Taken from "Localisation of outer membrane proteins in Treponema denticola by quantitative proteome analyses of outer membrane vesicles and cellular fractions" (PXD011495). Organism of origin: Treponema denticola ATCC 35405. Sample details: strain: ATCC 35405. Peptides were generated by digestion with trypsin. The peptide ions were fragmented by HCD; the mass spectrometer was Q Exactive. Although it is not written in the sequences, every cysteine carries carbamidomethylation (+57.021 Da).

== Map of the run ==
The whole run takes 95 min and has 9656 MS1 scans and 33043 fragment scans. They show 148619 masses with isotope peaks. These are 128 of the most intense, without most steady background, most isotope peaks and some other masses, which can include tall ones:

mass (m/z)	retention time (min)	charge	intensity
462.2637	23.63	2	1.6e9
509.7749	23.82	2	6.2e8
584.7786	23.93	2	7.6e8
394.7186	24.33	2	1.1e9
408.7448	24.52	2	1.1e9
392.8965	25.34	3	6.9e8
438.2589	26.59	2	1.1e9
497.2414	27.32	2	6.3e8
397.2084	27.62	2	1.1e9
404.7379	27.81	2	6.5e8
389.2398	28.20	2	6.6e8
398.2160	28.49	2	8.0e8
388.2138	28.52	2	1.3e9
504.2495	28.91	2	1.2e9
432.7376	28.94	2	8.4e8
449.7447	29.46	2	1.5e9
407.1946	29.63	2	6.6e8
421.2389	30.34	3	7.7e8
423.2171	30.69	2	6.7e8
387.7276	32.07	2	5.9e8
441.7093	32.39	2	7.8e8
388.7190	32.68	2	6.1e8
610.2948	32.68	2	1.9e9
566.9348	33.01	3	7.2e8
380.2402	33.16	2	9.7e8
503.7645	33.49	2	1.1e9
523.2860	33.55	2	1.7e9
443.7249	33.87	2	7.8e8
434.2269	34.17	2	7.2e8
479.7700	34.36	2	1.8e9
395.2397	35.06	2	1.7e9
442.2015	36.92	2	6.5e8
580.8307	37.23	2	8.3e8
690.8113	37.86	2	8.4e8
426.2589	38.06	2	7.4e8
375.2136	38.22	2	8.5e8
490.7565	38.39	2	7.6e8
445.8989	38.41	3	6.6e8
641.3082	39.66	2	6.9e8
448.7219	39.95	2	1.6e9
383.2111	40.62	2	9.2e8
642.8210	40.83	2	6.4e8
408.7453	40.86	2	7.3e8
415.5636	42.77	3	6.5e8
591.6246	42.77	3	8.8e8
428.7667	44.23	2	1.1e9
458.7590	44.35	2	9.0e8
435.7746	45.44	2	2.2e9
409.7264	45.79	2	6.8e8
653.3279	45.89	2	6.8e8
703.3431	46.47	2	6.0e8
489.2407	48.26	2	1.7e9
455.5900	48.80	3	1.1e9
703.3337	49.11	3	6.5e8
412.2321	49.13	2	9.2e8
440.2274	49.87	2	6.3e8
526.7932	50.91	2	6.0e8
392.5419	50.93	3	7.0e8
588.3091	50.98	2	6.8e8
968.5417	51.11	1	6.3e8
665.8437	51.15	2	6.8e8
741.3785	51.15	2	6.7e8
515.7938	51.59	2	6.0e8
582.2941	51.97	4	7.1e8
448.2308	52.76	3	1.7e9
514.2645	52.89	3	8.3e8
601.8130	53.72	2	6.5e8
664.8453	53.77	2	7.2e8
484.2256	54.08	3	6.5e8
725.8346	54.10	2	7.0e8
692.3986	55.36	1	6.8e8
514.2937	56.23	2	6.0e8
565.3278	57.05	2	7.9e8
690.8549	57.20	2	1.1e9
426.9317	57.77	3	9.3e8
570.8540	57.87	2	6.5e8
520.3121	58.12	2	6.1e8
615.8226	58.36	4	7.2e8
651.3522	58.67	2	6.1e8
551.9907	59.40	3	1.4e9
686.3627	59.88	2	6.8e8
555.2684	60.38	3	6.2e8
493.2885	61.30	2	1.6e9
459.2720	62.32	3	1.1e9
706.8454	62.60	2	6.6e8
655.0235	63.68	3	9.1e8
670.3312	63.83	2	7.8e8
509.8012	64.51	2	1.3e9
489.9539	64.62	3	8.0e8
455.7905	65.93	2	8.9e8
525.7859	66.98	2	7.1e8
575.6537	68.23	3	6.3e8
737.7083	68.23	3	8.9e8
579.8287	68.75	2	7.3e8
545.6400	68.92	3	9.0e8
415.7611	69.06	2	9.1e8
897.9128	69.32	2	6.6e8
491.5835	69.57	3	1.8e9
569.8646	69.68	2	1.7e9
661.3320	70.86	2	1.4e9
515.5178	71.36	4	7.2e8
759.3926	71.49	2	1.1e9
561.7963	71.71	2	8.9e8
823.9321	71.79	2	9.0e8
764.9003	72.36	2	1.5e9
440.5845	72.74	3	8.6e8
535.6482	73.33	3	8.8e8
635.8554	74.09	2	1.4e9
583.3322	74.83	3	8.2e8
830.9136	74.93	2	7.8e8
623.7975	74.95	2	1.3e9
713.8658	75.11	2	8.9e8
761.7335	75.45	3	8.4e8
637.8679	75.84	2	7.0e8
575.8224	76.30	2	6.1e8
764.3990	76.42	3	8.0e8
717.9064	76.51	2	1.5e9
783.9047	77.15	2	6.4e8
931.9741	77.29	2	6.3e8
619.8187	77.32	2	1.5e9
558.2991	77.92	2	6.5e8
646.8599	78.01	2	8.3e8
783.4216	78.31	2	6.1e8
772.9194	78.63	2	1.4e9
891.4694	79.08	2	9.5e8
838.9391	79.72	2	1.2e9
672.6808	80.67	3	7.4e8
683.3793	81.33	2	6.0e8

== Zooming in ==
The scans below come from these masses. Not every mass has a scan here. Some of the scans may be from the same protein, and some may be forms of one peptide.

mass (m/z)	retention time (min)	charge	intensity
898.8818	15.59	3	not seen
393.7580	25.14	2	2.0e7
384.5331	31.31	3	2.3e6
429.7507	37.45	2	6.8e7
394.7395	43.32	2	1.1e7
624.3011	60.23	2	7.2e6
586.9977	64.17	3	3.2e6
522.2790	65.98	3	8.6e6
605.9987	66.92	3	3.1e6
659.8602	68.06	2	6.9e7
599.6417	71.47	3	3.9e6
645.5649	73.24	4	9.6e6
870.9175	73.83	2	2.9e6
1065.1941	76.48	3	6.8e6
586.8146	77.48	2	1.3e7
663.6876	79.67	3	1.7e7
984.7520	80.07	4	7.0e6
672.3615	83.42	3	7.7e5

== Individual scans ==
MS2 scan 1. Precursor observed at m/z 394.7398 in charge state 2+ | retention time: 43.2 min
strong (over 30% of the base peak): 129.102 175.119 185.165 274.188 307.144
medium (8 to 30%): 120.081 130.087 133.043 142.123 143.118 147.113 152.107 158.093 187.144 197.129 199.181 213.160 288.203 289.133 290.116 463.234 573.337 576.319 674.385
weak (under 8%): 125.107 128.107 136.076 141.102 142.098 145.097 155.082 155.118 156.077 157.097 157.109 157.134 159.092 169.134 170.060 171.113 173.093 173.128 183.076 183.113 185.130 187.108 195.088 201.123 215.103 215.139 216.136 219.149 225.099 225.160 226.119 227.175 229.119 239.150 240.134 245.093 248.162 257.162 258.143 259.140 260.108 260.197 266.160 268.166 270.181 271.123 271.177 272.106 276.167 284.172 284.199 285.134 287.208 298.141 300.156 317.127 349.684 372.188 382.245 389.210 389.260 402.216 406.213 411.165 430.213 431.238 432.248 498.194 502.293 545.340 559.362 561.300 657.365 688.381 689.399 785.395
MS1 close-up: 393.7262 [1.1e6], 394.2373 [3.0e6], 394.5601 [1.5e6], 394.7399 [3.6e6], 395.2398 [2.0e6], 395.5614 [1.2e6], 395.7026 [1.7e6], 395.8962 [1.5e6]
Ranked matches:
1. VLLGVCK [99%]
Annotated peaks: y1 +K 147.11, y2 +C 307.14, y3 +V 406.21, y4 +G 463.23, y5 +L 576.32, y6 +L 689.40, b2 +VL 213.16, y1-H2O 129.10, y1-NH3 130.09, y2-H2O 289.13, y2-NH3 290.12, a2 185.17, int(LGV) 270.18, int(LLG) 284.20, int(GVC) 317.13, int(LGVC) 430.21, imm C(cam) 133.04

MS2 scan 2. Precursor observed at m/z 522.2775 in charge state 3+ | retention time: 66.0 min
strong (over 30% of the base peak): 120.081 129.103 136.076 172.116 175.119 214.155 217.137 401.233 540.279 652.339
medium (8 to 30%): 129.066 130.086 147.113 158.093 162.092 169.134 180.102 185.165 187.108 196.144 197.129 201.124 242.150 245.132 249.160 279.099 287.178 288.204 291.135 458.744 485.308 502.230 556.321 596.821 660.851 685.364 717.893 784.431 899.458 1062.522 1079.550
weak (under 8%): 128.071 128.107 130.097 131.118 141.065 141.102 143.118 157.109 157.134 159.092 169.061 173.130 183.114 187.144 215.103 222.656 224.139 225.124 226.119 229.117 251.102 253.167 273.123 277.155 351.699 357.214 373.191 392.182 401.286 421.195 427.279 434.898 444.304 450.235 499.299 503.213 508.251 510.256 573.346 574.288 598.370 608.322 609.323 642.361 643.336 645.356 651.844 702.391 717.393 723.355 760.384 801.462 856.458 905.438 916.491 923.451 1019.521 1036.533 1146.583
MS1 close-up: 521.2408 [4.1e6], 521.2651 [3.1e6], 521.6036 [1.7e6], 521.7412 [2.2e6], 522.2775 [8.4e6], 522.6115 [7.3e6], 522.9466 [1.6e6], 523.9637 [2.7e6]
Ranked matches:
1. MLQIYDVEELRR [99%]
Annotated peaks: y1 +R 175.12, y3 +LR 444.30, y3++ 222.66, y4 +E 573.35, y4++ 287.18, y5 +E 702.39, y5++ 351.70, y6 +V 801.46, y6++ 401.23, y7 +D 916.49, y7++ 458.74, y8 +Y 1079.55, y8++ 540.28, y9++ +I 596.82, y10++ +Q 660.85, y11++ +L 717.39, b2 +ML 245.13, b3 +Q 373.19, y1-H2O 157.11, y1-NH3 158.09, y3-NH3 427.28, y4-NH3 556.32, y5-NH3 685.36, y6-NH3 784.43, y7-NH3 899.46, y7-NH3++ 450.24, y8-NH3 1062.52, y10-H2O++ 651.84, y10-NH3++ 652.34, a2 217.14, int(DV-CO) 187.11, int(VE-CO) 201.12, int(LQ-CO) 214.16, int(DV) 215.10, int(VE) 229.12, int(LQ) 242.15, int(IY-CO) 249.16, int(YD-CO) 251.10, int(IY) 277.16, int(YD) 279.10, int(IYD) 392.18, imm Y 136.08, y11++ isotope 717.89

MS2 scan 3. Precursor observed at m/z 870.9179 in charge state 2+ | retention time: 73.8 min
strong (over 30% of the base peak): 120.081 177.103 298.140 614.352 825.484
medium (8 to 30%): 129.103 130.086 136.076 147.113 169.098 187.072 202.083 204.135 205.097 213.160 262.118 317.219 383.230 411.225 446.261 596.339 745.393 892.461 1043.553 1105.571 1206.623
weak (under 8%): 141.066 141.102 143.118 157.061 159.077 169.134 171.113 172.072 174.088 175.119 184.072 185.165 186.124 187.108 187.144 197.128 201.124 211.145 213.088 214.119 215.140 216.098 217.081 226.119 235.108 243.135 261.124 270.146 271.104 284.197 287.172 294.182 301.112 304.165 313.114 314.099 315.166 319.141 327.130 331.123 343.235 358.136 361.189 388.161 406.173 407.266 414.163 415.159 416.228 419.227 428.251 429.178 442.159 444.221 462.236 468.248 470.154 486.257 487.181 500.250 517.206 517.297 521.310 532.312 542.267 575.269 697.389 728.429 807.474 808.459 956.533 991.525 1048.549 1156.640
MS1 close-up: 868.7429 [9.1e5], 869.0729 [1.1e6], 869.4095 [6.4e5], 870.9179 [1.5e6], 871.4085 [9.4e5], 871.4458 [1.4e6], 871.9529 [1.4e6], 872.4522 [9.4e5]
Ranked matches:
1. GFNSETGGVFMPAELGK [99%]
Annotated peaks: y1 +K 147.11, y2 +G 204.14, y3 +L 317.22, y4 +E 446.26, y5 +A 517.30, y6 +P 614.35, y7 +M 745.39, y8 +F 892.46, y9 +V 991.53, y10 +G 1048.55, y11 +G 1105.57, y12 +T 1206.62, b2 +GF 205.10, b3 +N 319.14, b4 +S 406.17, y1-H2O 129.10, y1-NH3 130.09, y2-H2O 186.12, y2-NH3 187.11, y4-H2O 428.25, y6-H2O 596.34, b4-H2O 388.16, b5-H2O 517.21, a2 177.10, int(TG-H2O) 141.07, int(PA-CO) 141.10, int(LG-CO) 143.12, int(TG) 159.08, int(PA) 169.10, int(LG) 171.11, int(NS-CO) 174.09, int(NS-H2O) 184.07, int(NS) 202.08, int(GGV) 214.12, int(EL-CO) 215.14, int(TGG) 216.10, int(SE) 217.08, int(EL) 243.14, int(FN) 262.12, int(PAE) 298.14, int(GVF) 304.17, int(NSE-H2O) 313.11, int(TGGV) 315.17, int(NSE) 331.12, int(GGVF) 361.19, int(PAEL) 411.23, int(MPAE) 429.18, int(PAELG) 468.25, imm F 120.08
Apparently also in the isolation window: DANGEVLSMPPVINSAK/2 at m/z 871.44, with b2 187.07, b3 301.11, b4 358.14, y4 419.23, b5 487.18, y5 532.31, y7 728.43, y8 825.48, y10 1043.55, y11 1156.64

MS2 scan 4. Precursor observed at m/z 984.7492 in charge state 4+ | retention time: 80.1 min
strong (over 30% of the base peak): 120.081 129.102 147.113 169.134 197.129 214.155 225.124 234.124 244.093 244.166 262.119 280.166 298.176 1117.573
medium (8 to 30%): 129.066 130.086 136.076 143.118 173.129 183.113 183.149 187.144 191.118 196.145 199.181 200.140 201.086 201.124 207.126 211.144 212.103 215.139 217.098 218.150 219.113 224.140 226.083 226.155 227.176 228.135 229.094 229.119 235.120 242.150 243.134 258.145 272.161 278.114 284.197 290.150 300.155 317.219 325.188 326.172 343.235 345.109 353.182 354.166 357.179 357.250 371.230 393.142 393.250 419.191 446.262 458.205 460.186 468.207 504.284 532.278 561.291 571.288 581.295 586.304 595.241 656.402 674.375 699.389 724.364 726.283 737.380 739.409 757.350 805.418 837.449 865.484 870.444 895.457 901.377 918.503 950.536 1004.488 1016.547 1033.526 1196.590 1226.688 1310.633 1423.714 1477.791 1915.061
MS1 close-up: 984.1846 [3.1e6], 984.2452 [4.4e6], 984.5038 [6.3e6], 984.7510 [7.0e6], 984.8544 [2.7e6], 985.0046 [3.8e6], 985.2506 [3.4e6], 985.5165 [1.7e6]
Ranked matches:
1. NFNN(deam)TLDDNIEVFFSIHPNILPLDSSLKENYLAK [25%]
2. NFN(deam)NTLDDNIEVFFSIHPNILPLDSSLKENYLAK [15%]
3. NFNNTLDDN(deam)IEVFFSIHPNILPLDSSLKENYLAK [15%]
4. something unlisted [45%]
Annotated peaks (best match): y1 +K 147.11, y2 +A 218.15, y6 737.38, y7 +K 865.48, y13 1477.79, y17 1915.06, b2 +NF 262.12, y1-H2O 129.10, y1-NH3 130.09, y2-H2O 200.14, y2-NH3 201.12, a2 234.12, imm F 120.08, imm Y 136.08

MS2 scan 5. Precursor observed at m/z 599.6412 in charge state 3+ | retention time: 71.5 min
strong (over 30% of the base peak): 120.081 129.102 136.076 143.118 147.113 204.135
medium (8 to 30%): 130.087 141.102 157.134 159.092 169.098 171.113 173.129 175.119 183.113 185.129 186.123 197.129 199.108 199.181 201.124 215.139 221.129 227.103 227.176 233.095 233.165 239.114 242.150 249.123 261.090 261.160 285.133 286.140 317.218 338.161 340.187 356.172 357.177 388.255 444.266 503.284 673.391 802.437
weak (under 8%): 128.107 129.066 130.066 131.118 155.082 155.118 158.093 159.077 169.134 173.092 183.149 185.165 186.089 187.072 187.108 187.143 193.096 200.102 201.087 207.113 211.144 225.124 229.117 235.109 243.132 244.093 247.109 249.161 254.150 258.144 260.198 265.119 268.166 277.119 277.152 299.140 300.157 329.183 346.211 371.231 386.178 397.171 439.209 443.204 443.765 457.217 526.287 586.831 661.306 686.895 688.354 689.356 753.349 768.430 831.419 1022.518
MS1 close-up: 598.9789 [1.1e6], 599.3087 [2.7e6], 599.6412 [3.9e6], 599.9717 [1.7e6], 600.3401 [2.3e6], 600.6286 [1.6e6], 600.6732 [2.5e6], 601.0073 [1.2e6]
Ranked matches:
1. AVAFHTFGYEGIDALGK picked at isotope +1 [99%]
Annotated peaks: y1 +K 147.11, y2 +G 204.14, y3 +L 317.22, y4 +A 388.26, y5 +D 503.28, y7 +GI 673.39, y8 +E 802.44, y10 +GY 1022.52, b2 +AV 171.11, b3 +A 242.15, b5 +FH 526.29, b8 +TFG 831.42, y1-H2O 129.10, y1-NH3 130.09, y2-H2O 186.12, y2-NH3 187.11, y4-NH3 371.23, a2 143.12, int(AL-CO) 157.13, int(EG-CO) 159.08, int(AL) 185.13, int(EG) 187.07, int(ID-CO) 201.12, int(TF-CO) 221.13, int(ID) 229.12, int(HT) 239.11, int(TF) 249.12, int(FH) 285.13, int(GID) 286.14, int(EGI) 300.16, int(AFH) 356.17, int(GIDA) 357.18, int(HTFG) 443.20, int(AFHT) 457.22, imm F 120.08, imm Y 136.08

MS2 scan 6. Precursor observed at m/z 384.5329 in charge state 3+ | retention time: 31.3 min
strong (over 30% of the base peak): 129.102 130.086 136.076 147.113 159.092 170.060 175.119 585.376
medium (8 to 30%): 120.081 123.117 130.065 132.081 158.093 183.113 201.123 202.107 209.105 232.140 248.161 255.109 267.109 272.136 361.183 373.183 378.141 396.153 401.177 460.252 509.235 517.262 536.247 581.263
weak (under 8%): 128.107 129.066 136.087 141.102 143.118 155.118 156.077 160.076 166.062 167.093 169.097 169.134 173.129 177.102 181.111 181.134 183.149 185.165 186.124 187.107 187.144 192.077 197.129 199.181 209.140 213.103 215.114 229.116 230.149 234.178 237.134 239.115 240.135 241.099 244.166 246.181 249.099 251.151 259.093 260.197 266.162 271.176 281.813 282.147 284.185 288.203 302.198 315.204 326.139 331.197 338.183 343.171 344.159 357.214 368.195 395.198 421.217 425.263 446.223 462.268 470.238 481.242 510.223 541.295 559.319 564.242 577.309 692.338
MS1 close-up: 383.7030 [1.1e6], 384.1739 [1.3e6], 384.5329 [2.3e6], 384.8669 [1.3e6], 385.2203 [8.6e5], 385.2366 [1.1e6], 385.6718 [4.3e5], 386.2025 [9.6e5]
Ranked matches: no peptide assigned

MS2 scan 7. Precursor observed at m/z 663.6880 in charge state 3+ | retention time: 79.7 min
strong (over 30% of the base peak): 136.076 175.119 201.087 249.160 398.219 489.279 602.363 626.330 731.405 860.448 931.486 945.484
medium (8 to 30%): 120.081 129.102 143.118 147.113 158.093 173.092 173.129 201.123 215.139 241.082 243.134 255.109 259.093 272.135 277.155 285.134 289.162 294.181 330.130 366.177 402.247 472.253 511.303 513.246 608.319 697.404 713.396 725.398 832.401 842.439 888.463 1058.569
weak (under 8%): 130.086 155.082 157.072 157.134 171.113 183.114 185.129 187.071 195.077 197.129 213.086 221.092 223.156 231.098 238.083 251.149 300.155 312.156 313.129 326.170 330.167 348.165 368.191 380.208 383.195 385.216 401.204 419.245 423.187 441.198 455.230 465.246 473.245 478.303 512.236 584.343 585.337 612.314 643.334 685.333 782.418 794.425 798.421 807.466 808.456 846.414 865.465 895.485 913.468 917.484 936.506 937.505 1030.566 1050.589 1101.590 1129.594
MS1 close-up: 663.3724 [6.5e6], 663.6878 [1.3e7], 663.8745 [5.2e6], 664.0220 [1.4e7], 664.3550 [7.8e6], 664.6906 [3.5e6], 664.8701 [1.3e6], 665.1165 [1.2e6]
Ranked matches:
1. LFHIDVYGLAEELSLNR [99%]
Annotated peaks: y1 +R 175.12, y2 +N 289.16, y3 +L 402.25, y4 +S 489.28, y5 +L 602.36, y6 +E 731.41, y7 +E 860.45, y8 +A 931.49, y10 +GL 1101.59, b3 +LFH 398.22, b4 +I 511.30, b5 +D 626.33, b6 +V 725.40, b7 +Y 888.46, b8 +G 945.48, b8++ 473.25, b9 +L 1058.57, y1-NH3 158.09, y2-NH3 272.14, y3-NH3 385.22, y4-NH3 472.25, y5-NH3 585.34, y6-H2O 713.40, y7-H2O 842.44, y8-H2O 913.47, b3-H2O 380.21, b5-H2O 608.32, a6 697.40, a8 917.48, a9 1030.57, int(GL-CO) 143.12, int(LA-CO) 157.13, int(GL) 171.11, int(AE-CO) 173.09, int(LS-CO) 173.13, int(LS-H2O) 183.11, int(LA) 185.13, int(AE) 201.09, int(LS) 201.12, int(EL-CO) 215.14, int(YG) 221.09, int(HI-CO) 223.16, int(EE-CO) 231.10, int(EE-H2O) 241.08, int(EL) 243.13, int(HI) 251.15, int(EE) 259.09, int(FH) 285.13, int(ELS-H2O) 312.16, int(AEE) 330.13, int(ELS) 330.17, int(HID) 366.18, int(HIDV) 465.25, int(FHID) 513.25, imm F 120.08, imm Y 136.08

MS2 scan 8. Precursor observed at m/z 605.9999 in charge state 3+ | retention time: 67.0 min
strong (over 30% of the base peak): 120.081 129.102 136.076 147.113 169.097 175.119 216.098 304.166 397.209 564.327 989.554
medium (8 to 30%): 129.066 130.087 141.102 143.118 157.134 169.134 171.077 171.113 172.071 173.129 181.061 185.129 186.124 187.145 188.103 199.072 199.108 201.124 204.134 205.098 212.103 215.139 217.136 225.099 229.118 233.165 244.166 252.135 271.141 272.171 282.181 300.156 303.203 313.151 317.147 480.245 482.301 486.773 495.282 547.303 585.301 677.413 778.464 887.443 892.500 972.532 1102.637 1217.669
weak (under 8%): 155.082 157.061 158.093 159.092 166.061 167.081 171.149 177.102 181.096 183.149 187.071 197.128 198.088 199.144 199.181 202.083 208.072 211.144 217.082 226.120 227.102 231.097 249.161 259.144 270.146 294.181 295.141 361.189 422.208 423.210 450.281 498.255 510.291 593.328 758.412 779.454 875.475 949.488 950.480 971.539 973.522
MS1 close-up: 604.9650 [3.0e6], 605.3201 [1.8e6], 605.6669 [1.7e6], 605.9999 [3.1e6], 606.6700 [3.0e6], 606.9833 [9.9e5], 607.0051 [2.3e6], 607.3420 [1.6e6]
Ranked matches:
1. TNTPALDIPNTINFKR picked at isotope +1 [99%]
Annotated peaks: y1 +R 175.12, y3 +FK 450.28, y4 +N 564.33, y5 +I 677.41, y6 +T 778.46, y7 +N 892.50, y8 +P 989.55, y8++ 495.28, y9 +I 1102.64, y10 +D 1217.67, b2 +TN 216.10, b3 +T 317.15, y1-NH3 158.09, y4-NH3 547.30, y7-NH3 875.48, y8-H2O 971.54, y8-NH3 972.53, y8-NH3++ 486.77, b2-H2O 198.09, b2-NH3 199.07, a2 188.10, int(TPA-H2O) 252.14, int(TPA) 270.15, int(PAL) 282.18, int(NTP-H2O) 295.14, int(ALD) 300.16, int(NTP) 313.15, int(PALD) 397.21, int(PALDI) 510.29, imm F 120.08

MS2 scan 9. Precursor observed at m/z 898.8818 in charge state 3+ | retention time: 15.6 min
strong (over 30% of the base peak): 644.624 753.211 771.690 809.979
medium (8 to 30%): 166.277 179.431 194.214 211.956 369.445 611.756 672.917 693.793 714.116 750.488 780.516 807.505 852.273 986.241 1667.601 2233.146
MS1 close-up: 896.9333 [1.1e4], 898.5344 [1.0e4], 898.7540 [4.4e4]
Ranked matches: no confident match

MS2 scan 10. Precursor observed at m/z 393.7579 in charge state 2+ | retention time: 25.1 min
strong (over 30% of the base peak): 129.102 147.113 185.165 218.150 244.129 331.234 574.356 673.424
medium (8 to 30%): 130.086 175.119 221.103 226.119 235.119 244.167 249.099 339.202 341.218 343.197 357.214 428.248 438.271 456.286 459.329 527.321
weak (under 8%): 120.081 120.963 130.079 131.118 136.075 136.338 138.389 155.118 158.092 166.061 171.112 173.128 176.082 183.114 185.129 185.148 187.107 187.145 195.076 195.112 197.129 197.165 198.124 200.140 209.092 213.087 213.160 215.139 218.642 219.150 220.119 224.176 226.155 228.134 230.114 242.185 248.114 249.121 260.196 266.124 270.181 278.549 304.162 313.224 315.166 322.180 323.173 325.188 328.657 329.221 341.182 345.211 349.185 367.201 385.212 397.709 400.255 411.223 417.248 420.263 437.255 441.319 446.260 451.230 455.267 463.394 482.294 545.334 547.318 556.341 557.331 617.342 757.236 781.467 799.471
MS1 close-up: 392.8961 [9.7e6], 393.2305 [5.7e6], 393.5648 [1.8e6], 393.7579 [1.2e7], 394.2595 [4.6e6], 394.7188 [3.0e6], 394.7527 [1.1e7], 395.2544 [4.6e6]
Ranked matches:
1. IVDKLAK [80%]
2. LVDKALK [5%]
Annotated peaks (best match): y1 +K 147.11, y2 +A 218.15, y3 +L 331.23, y4 +K 459.33, y5 +D 574.36, y6 +V 673.42, b2 +IV 213.16, b4 +DK 456.29, y1-H2O 129.10, y1-NH3 130.09, y2-H2O 200.14, y3-H2O 313.22, y4-H2O 441.32, y5-H2O 556.34, y5-NH3 557.33, b4-H2O 438.27, a2 185.17, int(LA) 185.13, int(KL) 242.19, int(DK) 244.13, int(VDK) 343.20, int(DKL) 357.21, int(DKLA) 428.25

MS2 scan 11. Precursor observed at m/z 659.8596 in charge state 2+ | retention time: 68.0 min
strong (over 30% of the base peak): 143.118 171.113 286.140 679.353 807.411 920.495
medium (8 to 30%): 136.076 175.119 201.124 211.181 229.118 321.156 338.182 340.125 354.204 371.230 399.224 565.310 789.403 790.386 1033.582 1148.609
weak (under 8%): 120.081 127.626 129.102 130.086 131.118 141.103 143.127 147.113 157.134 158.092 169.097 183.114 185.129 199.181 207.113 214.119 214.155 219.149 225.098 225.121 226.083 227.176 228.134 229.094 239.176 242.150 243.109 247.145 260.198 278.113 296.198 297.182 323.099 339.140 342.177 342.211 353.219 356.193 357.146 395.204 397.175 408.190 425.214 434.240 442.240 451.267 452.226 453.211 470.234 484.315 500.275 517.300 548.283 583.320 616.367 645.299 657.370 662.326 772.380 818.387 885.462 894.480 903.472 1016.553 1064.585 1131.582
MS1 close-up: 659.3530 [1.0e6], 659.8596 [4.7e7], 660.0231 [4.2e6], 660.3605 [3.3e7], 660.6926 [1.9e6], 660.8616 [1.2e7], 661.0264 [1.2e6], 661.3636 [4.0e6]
Ranked matches:
1. GIDLIQNNLYR [99%]
Annotated peaks: y1 +R 175.12, y2 +Y 338.18, y3 +L 451.27, y4 +N 565.31, y5 +N 679.35, y6 +Q 807.41, y7 +I 920.50, y8 +L 1033.58, y9 +D 1148.61, b2 +GI 171.11, b3 +D 286.14, b4 +L 399.22, y1-NH3 158.09, y2-NH3 321.16, y3-NH3 434.24, y4-NH3 548.28, y5-NH3 662.33, y6-NH3 790.39, y7-NH3 903.47, y8-NH3 1016.55, y9-NH3 1131.58, a2 143.12, a4 371.23, int(LI-CO) 199.18, int(ID-CO) 201.12, int(IQ-CO) 214.16, int(LI) 227.18, int(NL) 228.13, int(NN) 229.09, int(ID) 229.12, int(IQ) 242.15, int(QN) 243.11, int(NNL) 342.18, int(IQN) 356.19, int(IQNN) 470.23, imm Y 136.08

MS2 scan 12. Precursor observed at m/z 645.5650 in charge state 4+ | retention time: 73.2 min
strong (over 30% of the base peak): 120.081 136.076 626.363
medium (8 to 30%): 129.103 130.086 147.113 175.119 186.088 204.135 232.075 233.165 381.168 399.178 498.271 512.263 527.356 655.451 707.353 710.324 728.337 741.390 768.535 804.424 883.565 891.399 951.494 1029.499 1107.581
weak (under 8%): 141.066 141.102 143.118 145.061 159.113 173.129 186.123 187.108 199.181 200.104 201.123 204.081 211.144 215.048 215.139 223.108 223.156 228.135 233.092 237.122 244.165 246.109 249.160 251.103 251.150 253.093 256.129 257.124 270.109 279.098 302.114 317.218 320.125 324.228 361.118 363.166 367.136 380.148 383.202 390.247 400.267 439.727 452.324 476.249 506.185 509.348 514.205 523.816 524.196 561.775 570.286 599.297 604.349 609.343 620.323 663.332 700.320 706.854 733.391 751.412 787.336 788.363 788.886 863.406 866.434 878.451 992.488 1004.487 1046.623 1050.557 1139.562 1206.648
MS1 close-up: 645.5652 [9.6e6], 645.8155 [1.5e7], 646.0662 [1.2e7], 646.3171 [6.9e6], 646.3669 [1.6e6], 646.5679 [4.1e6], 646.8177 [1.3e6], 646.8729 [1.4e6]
Ranked matches:
1. NFHISEYIYSSVFNHDPERPK [99%]
Annotated peaks: y1 +K 147.11, y2 +P 244.17, y3 +R 400.27, y5 +PE 626.36, y6 +D 741.39, y7 +H 878.45, y7++ 439.73, y8 +N 992.49, y9 +F 1139.56, y9++ 570.29, y11++ +SV 663.33, y12++ +S 706.85, b3 +NFH 399.18, b4 +I 512.26, b5 +S 599.30, b6 +E 728.34, b7 +Y 891.40, b8 +I 1004.49, y1-H2O 129.10, y1-NH3 130.09, y5-NH3 609.34, y9-NH3++ 561.78, b3-H2O 381.17, b6-H2O 710.32, a7 863.41, int(SV-CO) 159.11, int(IS-CO) 173.13, int(SV) 187.11, int(IS) 201.12, int(YS-CO) 223.11, int(HI-CO) 223.16, int(YS-H2O) 233.09, int(YS) 251.10, int(HI) 251.15, int(HD) 253.09, int(NHD) 367.14, int(SEY) 380.15, int(PER) 383.20, int(FNHD) 514.21, imm F 120.08, imm Y 136.08, y12++ isotope 707.35

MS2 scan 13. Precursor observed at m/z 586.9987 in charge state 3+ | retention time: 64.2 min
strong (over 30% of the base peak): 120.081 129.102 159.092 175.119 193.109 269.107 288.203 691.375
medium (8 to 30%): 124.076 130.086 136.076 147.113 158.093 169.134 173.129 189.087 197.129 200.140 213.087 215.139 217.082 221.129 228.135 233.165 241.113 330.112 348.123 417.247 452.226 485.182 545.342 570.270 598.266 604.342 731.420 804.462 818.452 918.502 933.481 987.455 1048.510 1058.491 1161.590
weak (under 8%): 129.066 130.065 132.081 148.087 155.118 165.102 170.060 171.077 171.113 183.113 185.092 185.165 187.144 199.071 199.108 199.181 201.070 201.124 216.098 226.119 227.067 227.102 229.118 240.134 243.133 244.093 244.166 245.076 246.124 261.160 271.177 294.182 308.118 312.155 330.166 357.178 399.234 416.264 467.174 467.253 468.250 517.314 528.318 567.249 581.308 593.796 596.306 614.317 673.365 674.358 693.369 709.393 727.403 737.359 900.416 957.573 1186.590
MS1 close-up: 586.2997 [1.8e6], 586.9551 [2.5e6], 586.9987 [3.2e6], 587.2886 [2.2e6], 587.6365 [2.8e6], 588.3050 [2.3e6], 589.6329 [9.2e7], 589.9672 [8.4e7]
Ranked matches:
1. ELKNEILNISSTQIR picked at isotope +1 [99%]
Annotated peaks: y1 +R 175.12, y2 +I 288.20, y3 +Q 416.26, y4 +T 517.31, y5 +S 604.34, y6 +S 691.38, y7 +I 804.46, y8 +N 918.50, b2 +EL 243.13, b5 +KNE 614.32, b6 +I 727.40, y1-NH3 158.09, y2-NH3 271.18, y3-NH3 399.23, y6-H2O 673.37, y6-NH3 674.36, b4-H2O 467.25, b4-NH3 468.25, b5-H2O 596.31, b6-H2O 709.39, a2 215.14, int(NEI) 357.18

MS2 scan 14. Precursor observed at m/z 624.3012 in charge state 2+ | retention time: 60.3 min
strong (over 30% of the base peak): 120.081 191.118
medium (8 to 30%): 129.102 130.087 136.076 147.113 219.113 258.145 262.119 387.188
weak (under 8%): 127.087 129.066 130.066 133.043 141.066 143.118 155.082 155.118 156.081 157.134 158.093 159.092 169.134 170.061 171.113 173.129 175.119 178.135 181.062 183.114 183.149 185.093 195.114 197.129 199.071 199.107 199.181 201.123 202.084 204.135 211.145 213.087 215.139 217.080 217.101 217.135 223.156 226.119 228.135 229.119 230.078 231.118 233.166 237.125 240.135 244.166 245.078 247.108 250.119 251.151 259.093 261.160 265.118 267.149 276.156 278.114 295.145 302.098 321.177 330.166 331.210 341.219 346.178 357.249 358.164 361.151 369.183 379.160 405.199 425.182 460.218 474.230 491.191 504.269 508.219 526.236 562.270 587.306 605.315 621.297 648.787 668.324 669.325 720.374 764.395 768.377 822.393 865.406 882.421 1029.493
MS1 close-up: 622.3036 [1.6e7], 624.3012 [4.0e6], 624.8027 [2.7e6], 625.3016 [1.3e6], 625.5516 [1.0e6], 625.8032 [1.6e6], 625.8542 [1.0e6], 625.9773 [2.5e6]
Ranked matches:
1. AFFNYTVEEK [99%]
Annotated peaks: y1 +K 147.11, y2 +E 276.16, y3 +E 405.20, y4 +V 504.27, y5 +T 605.32, y6 +Y 768.38, y7 +N 882.42, y8 +F 1029.49, b2 +AF 219.11, y1-H2O 129.10, y1-NH3 130.09, y2-H2O 258.15, y3-H2O 387.19, y5-H2O 587.31, a2 191.12, int(TV-CO) 173.13, int(TV-H2O) 183.11, int(TV) 201.12, int(VE) 229.12, int(YT-CO) 237.13, int(YT-H2O) 247.11, int(NY-CO) 250.12, int(EE) 259.09, int(FN) 262.12, int(YT) 265.12, int(FF-CO) 267.15, int(NY) 278.11, int(FF) 295.15, int(TVE) 330.17, int(VEE) 358.16, int(NYT-H2O) 361.15, int(NYT) 379.16, int(FNY) 425.18, imm F 120.08, imm Y 136.08
Apparently also in the isolation window: LINKDEEYM(ox)VFPSDR/3 at m/z 624.63, with y1 175.12, b3 341.22, y4 474.23, y5 621.30, y6 720.37

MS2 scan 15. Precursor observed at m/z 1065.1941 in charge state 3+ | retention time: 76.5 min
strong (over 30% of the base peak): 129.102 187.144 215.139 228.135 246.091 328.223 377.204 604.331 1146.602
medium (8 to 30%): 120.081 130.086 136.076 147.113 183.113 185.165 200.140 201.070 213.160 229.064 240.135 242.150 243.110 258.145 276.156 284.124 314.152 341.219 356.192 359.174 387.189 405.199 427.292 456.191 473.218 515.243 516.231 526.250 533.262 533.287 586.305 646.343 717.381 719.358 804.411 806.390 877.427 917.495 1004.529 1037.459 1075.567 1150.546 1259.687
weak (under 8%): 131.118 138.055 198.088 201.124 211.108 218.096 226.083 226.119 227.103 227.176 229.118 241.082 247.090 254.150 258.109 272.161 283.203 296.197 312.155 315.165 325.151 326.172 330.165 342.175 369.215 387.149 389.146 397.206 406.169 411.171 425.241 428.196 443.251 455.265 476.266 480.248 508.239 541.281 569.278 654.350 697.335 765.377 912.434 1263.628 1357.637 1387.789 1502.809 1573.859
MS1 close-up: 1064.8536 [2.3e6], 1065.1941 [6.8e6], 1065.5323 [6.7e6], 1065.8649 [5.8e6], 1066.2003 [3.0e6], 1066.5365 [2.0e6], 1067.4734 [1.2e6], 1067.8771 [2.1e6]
Ranked matches:
1. MNLNLQYNQNQEEADKIAASLSALQEEK picked at isotope +1 [95%]
Annotated peaks: y1 +K 147.11, y2 +E 276.16, y3 +E 405.20, y4 +Q 533.26, y5 +L 646.34, y6 +A 717.38, y7 +S 804.41, y8 +L 917.50, y9 +S 1004.53, y10 +A 1075.57, y11 +A 1146.60, y12 +I 1259.69, y13 +K 1387.79, y14 +D 1502.81, y15 +A 1573.86, b2 +MN 246.09, b3 +L 359.17, b4 +N 473.22, b5 +L 586.31, b7 +QY 877.43, y1-H2O 129.10, y1-NH3 130.09, y2-H2O 258.15, y3-H2O 387.19, y4-H2O 515.24, y4-NH3 516.23, b2-NH3 229.06, b4-NH3 456.19, b5-NH3 569.28, b6-NH3 697.34, a2 218.10, int(ASL-H2O) 254.15, int(ASL) 272.16, int(ADK) 315.17, int(LNL) 341.22, int(NLN) 342.18, int(NLQ) 356.19, int(QEE) 387.15, int(NLNL) 455.27, imm Y 136.08

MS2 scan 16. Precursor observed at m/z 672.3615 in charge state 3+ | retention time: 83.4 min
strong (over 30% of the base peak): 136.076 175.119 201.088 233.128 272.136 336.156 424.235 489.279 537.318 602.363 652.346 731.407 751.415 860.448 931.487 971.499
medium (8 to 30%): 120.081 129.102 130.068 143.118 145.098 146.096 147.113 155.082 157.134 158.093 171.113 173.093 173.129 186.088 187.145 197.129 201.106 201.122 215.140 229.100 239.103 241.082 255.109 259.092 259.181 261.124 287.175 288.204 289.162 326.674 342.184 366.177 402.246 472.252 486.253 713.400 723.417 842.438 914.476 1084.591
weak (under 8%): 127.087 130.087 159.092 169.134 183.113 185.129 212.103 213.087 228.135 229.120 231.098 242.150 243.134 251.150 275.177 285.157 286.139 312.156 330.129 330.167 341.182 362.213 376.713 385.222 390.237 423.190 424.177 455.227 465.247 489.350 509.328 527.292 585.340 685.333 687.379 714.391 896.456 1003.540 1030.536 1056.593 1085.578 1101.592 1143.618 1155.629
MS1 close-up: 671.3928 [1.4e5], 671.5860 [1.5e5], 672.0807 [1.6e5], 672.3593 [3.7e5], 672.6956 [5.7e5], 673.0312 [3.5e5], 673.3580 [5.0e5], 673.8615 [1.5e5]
Against scan 7, the neutral mass is about 26.02 Da heavier. Recurring here: scan 7's y2, y3, y4, y5, y6, y7, y8 and y10. Moved by the same mass: that scan's b3 to 424.24, b4 to 537.32, b5 to 652.35, b6 to 751.42, b7 to 914.48.
Ranked matches:
1. (+26)-LFHIDVYGLAEELSLNR [90%]
Annotated peaks: y1 +R 175.12, y2 +N 289.16, y3 +L 402.25, y4 +S 489.28, y5 +L 602.36, y6 +E 731.41, y7 +E 860.45, y8 +A 931.49, y10 +GL 1101.59, b2 +(+26)-LF 287.18, b3 +H 424.24, b4 +I 537.32, b5 +D 652.35, b5++ 326.67, b6 +V 751.42, b7 +Y 914.48, b8 +G 971.50, b8++ 486.25, b9 +L 1084.59, b10 +A 1155.63, y1-NH3 158.09, y2-NH3 272.14, y3-NH3 385.22, y4-NH3 472.25, y5-NH3 585.34, y6-H2O 713.40, y7-H2O 842.44, a2 259.18, a4 509.33, a6 723.42, a9 1056.59, int(GL-CO) 143.12, int(LA-CO) 157.13, int(GL) 171.11, int(AE-CO) 173.09, int(LS-CO) 173.13, int(LS-H2O) 183.11, int(LA) 185.13, int(AE) 201.09, int(LS) 201.12, int(EL-CO) 215.14, int(LN) 228.14, int(ID) 229.12, int(EE-CO) 231.10, int(EE-H2O) 241.08, int(GLA) 242.15, int(EL) 243.13, int(HI) 251.15, int(EE) 259.09, int(ELS-H2O) 312.16, int(AEE) 330.13, int(ELS) 330.17, int(HID) 366.18, int(HIDV) 465.25, imm F 120.08, imm Y 136.08

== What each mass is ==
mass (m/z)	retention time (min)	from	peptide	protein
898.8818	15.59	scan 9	unknown	-
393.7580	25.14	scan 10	IVDKLAK (uncertain)	-
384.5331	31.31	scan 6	unknown	-
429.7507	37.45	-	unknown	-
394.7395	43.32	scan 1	VLLGVCK	smpB
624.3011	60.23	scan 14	AFFNYTVEEK	smpB
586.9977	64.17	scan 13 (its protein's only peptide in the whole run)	ELKNEILNISSTQIR picked at isotope +1	nadD (rests on one peptide)
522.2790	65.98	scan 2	MLQIYDVEELRR	Threonine synthase, putative (Q73KM5)
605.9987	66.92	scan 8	TNTPALDIPNTINFKR picked at isotope +1	Threonine synthase, putative (Q73KM5)
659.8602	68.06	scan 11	GIDLIQNNLYR	Adenylate/guanylate cyclase catalytic domain protein (Q73R86)
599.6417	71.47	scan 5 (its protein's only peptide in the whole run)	AVAFHTFGYEGIDALGK picked at isotope +1	nadD (rests on one peptide)
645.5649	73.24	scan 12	NFHISEYIYSSVFNHDPERPK	smpB
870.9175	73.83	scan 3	GFNSETGGVFMPAELGK	Threonine synthase, putative (Q73KM5)
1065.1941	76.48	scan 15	MNLNLQYNQNQEEADKIAASLSALQEEK picked at isotope +1	Adenylate/guanylate cyclase catalytic domain protein (Q73R86)
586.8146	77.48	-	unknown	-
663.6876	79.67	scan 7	LFHIDVYGLAEELSLNR	Adenylate/guanylate cyclase catalytic domain protein (Q73R86)
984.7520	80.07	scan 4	NFNN(deam)TLDDNIEVFFSIHPNILPLDSSLKENYLAK (only a guess)	Adenylate/guanylate cyclase catalytic domain protein (Q73R86), if the peptide is right
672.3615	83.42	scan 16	(+26)-LFHIDVYGLAEELSLNR	Adenylate/guanylate cyclase catalytic domain protein (Q73R86)

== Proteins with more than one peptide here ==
- Scans 1, 12 and 14: 3 peptides of SsrA-binding protein (smpB, Q73MP4). These scans cover residues 15-24, 62-82 and 119-125 of its 154 residues.
- Scans 2, 3 and 8: 3 peptides of Threonine synthase, putative (TDE_2192, Q73KM5). These scans cover residues 22-38 and 306-333 of its 472 residues.
- Scans 5 and 13: 2 peptides of Probable nicotinate-nucleotide adenylyltransferase (nadD, Q73LW5). These scans cover residues 155-169 and 325-341 of its 407 residues.
- Scans 7, 11, 15 and 16: 3 peptides of Adenylate/guanylate cyclase catalytic domain protein (TDE_0205, Q73R86). These scans cover residues 1-45 and 151-161 of its 354 residues. Scan 4 may belong here too.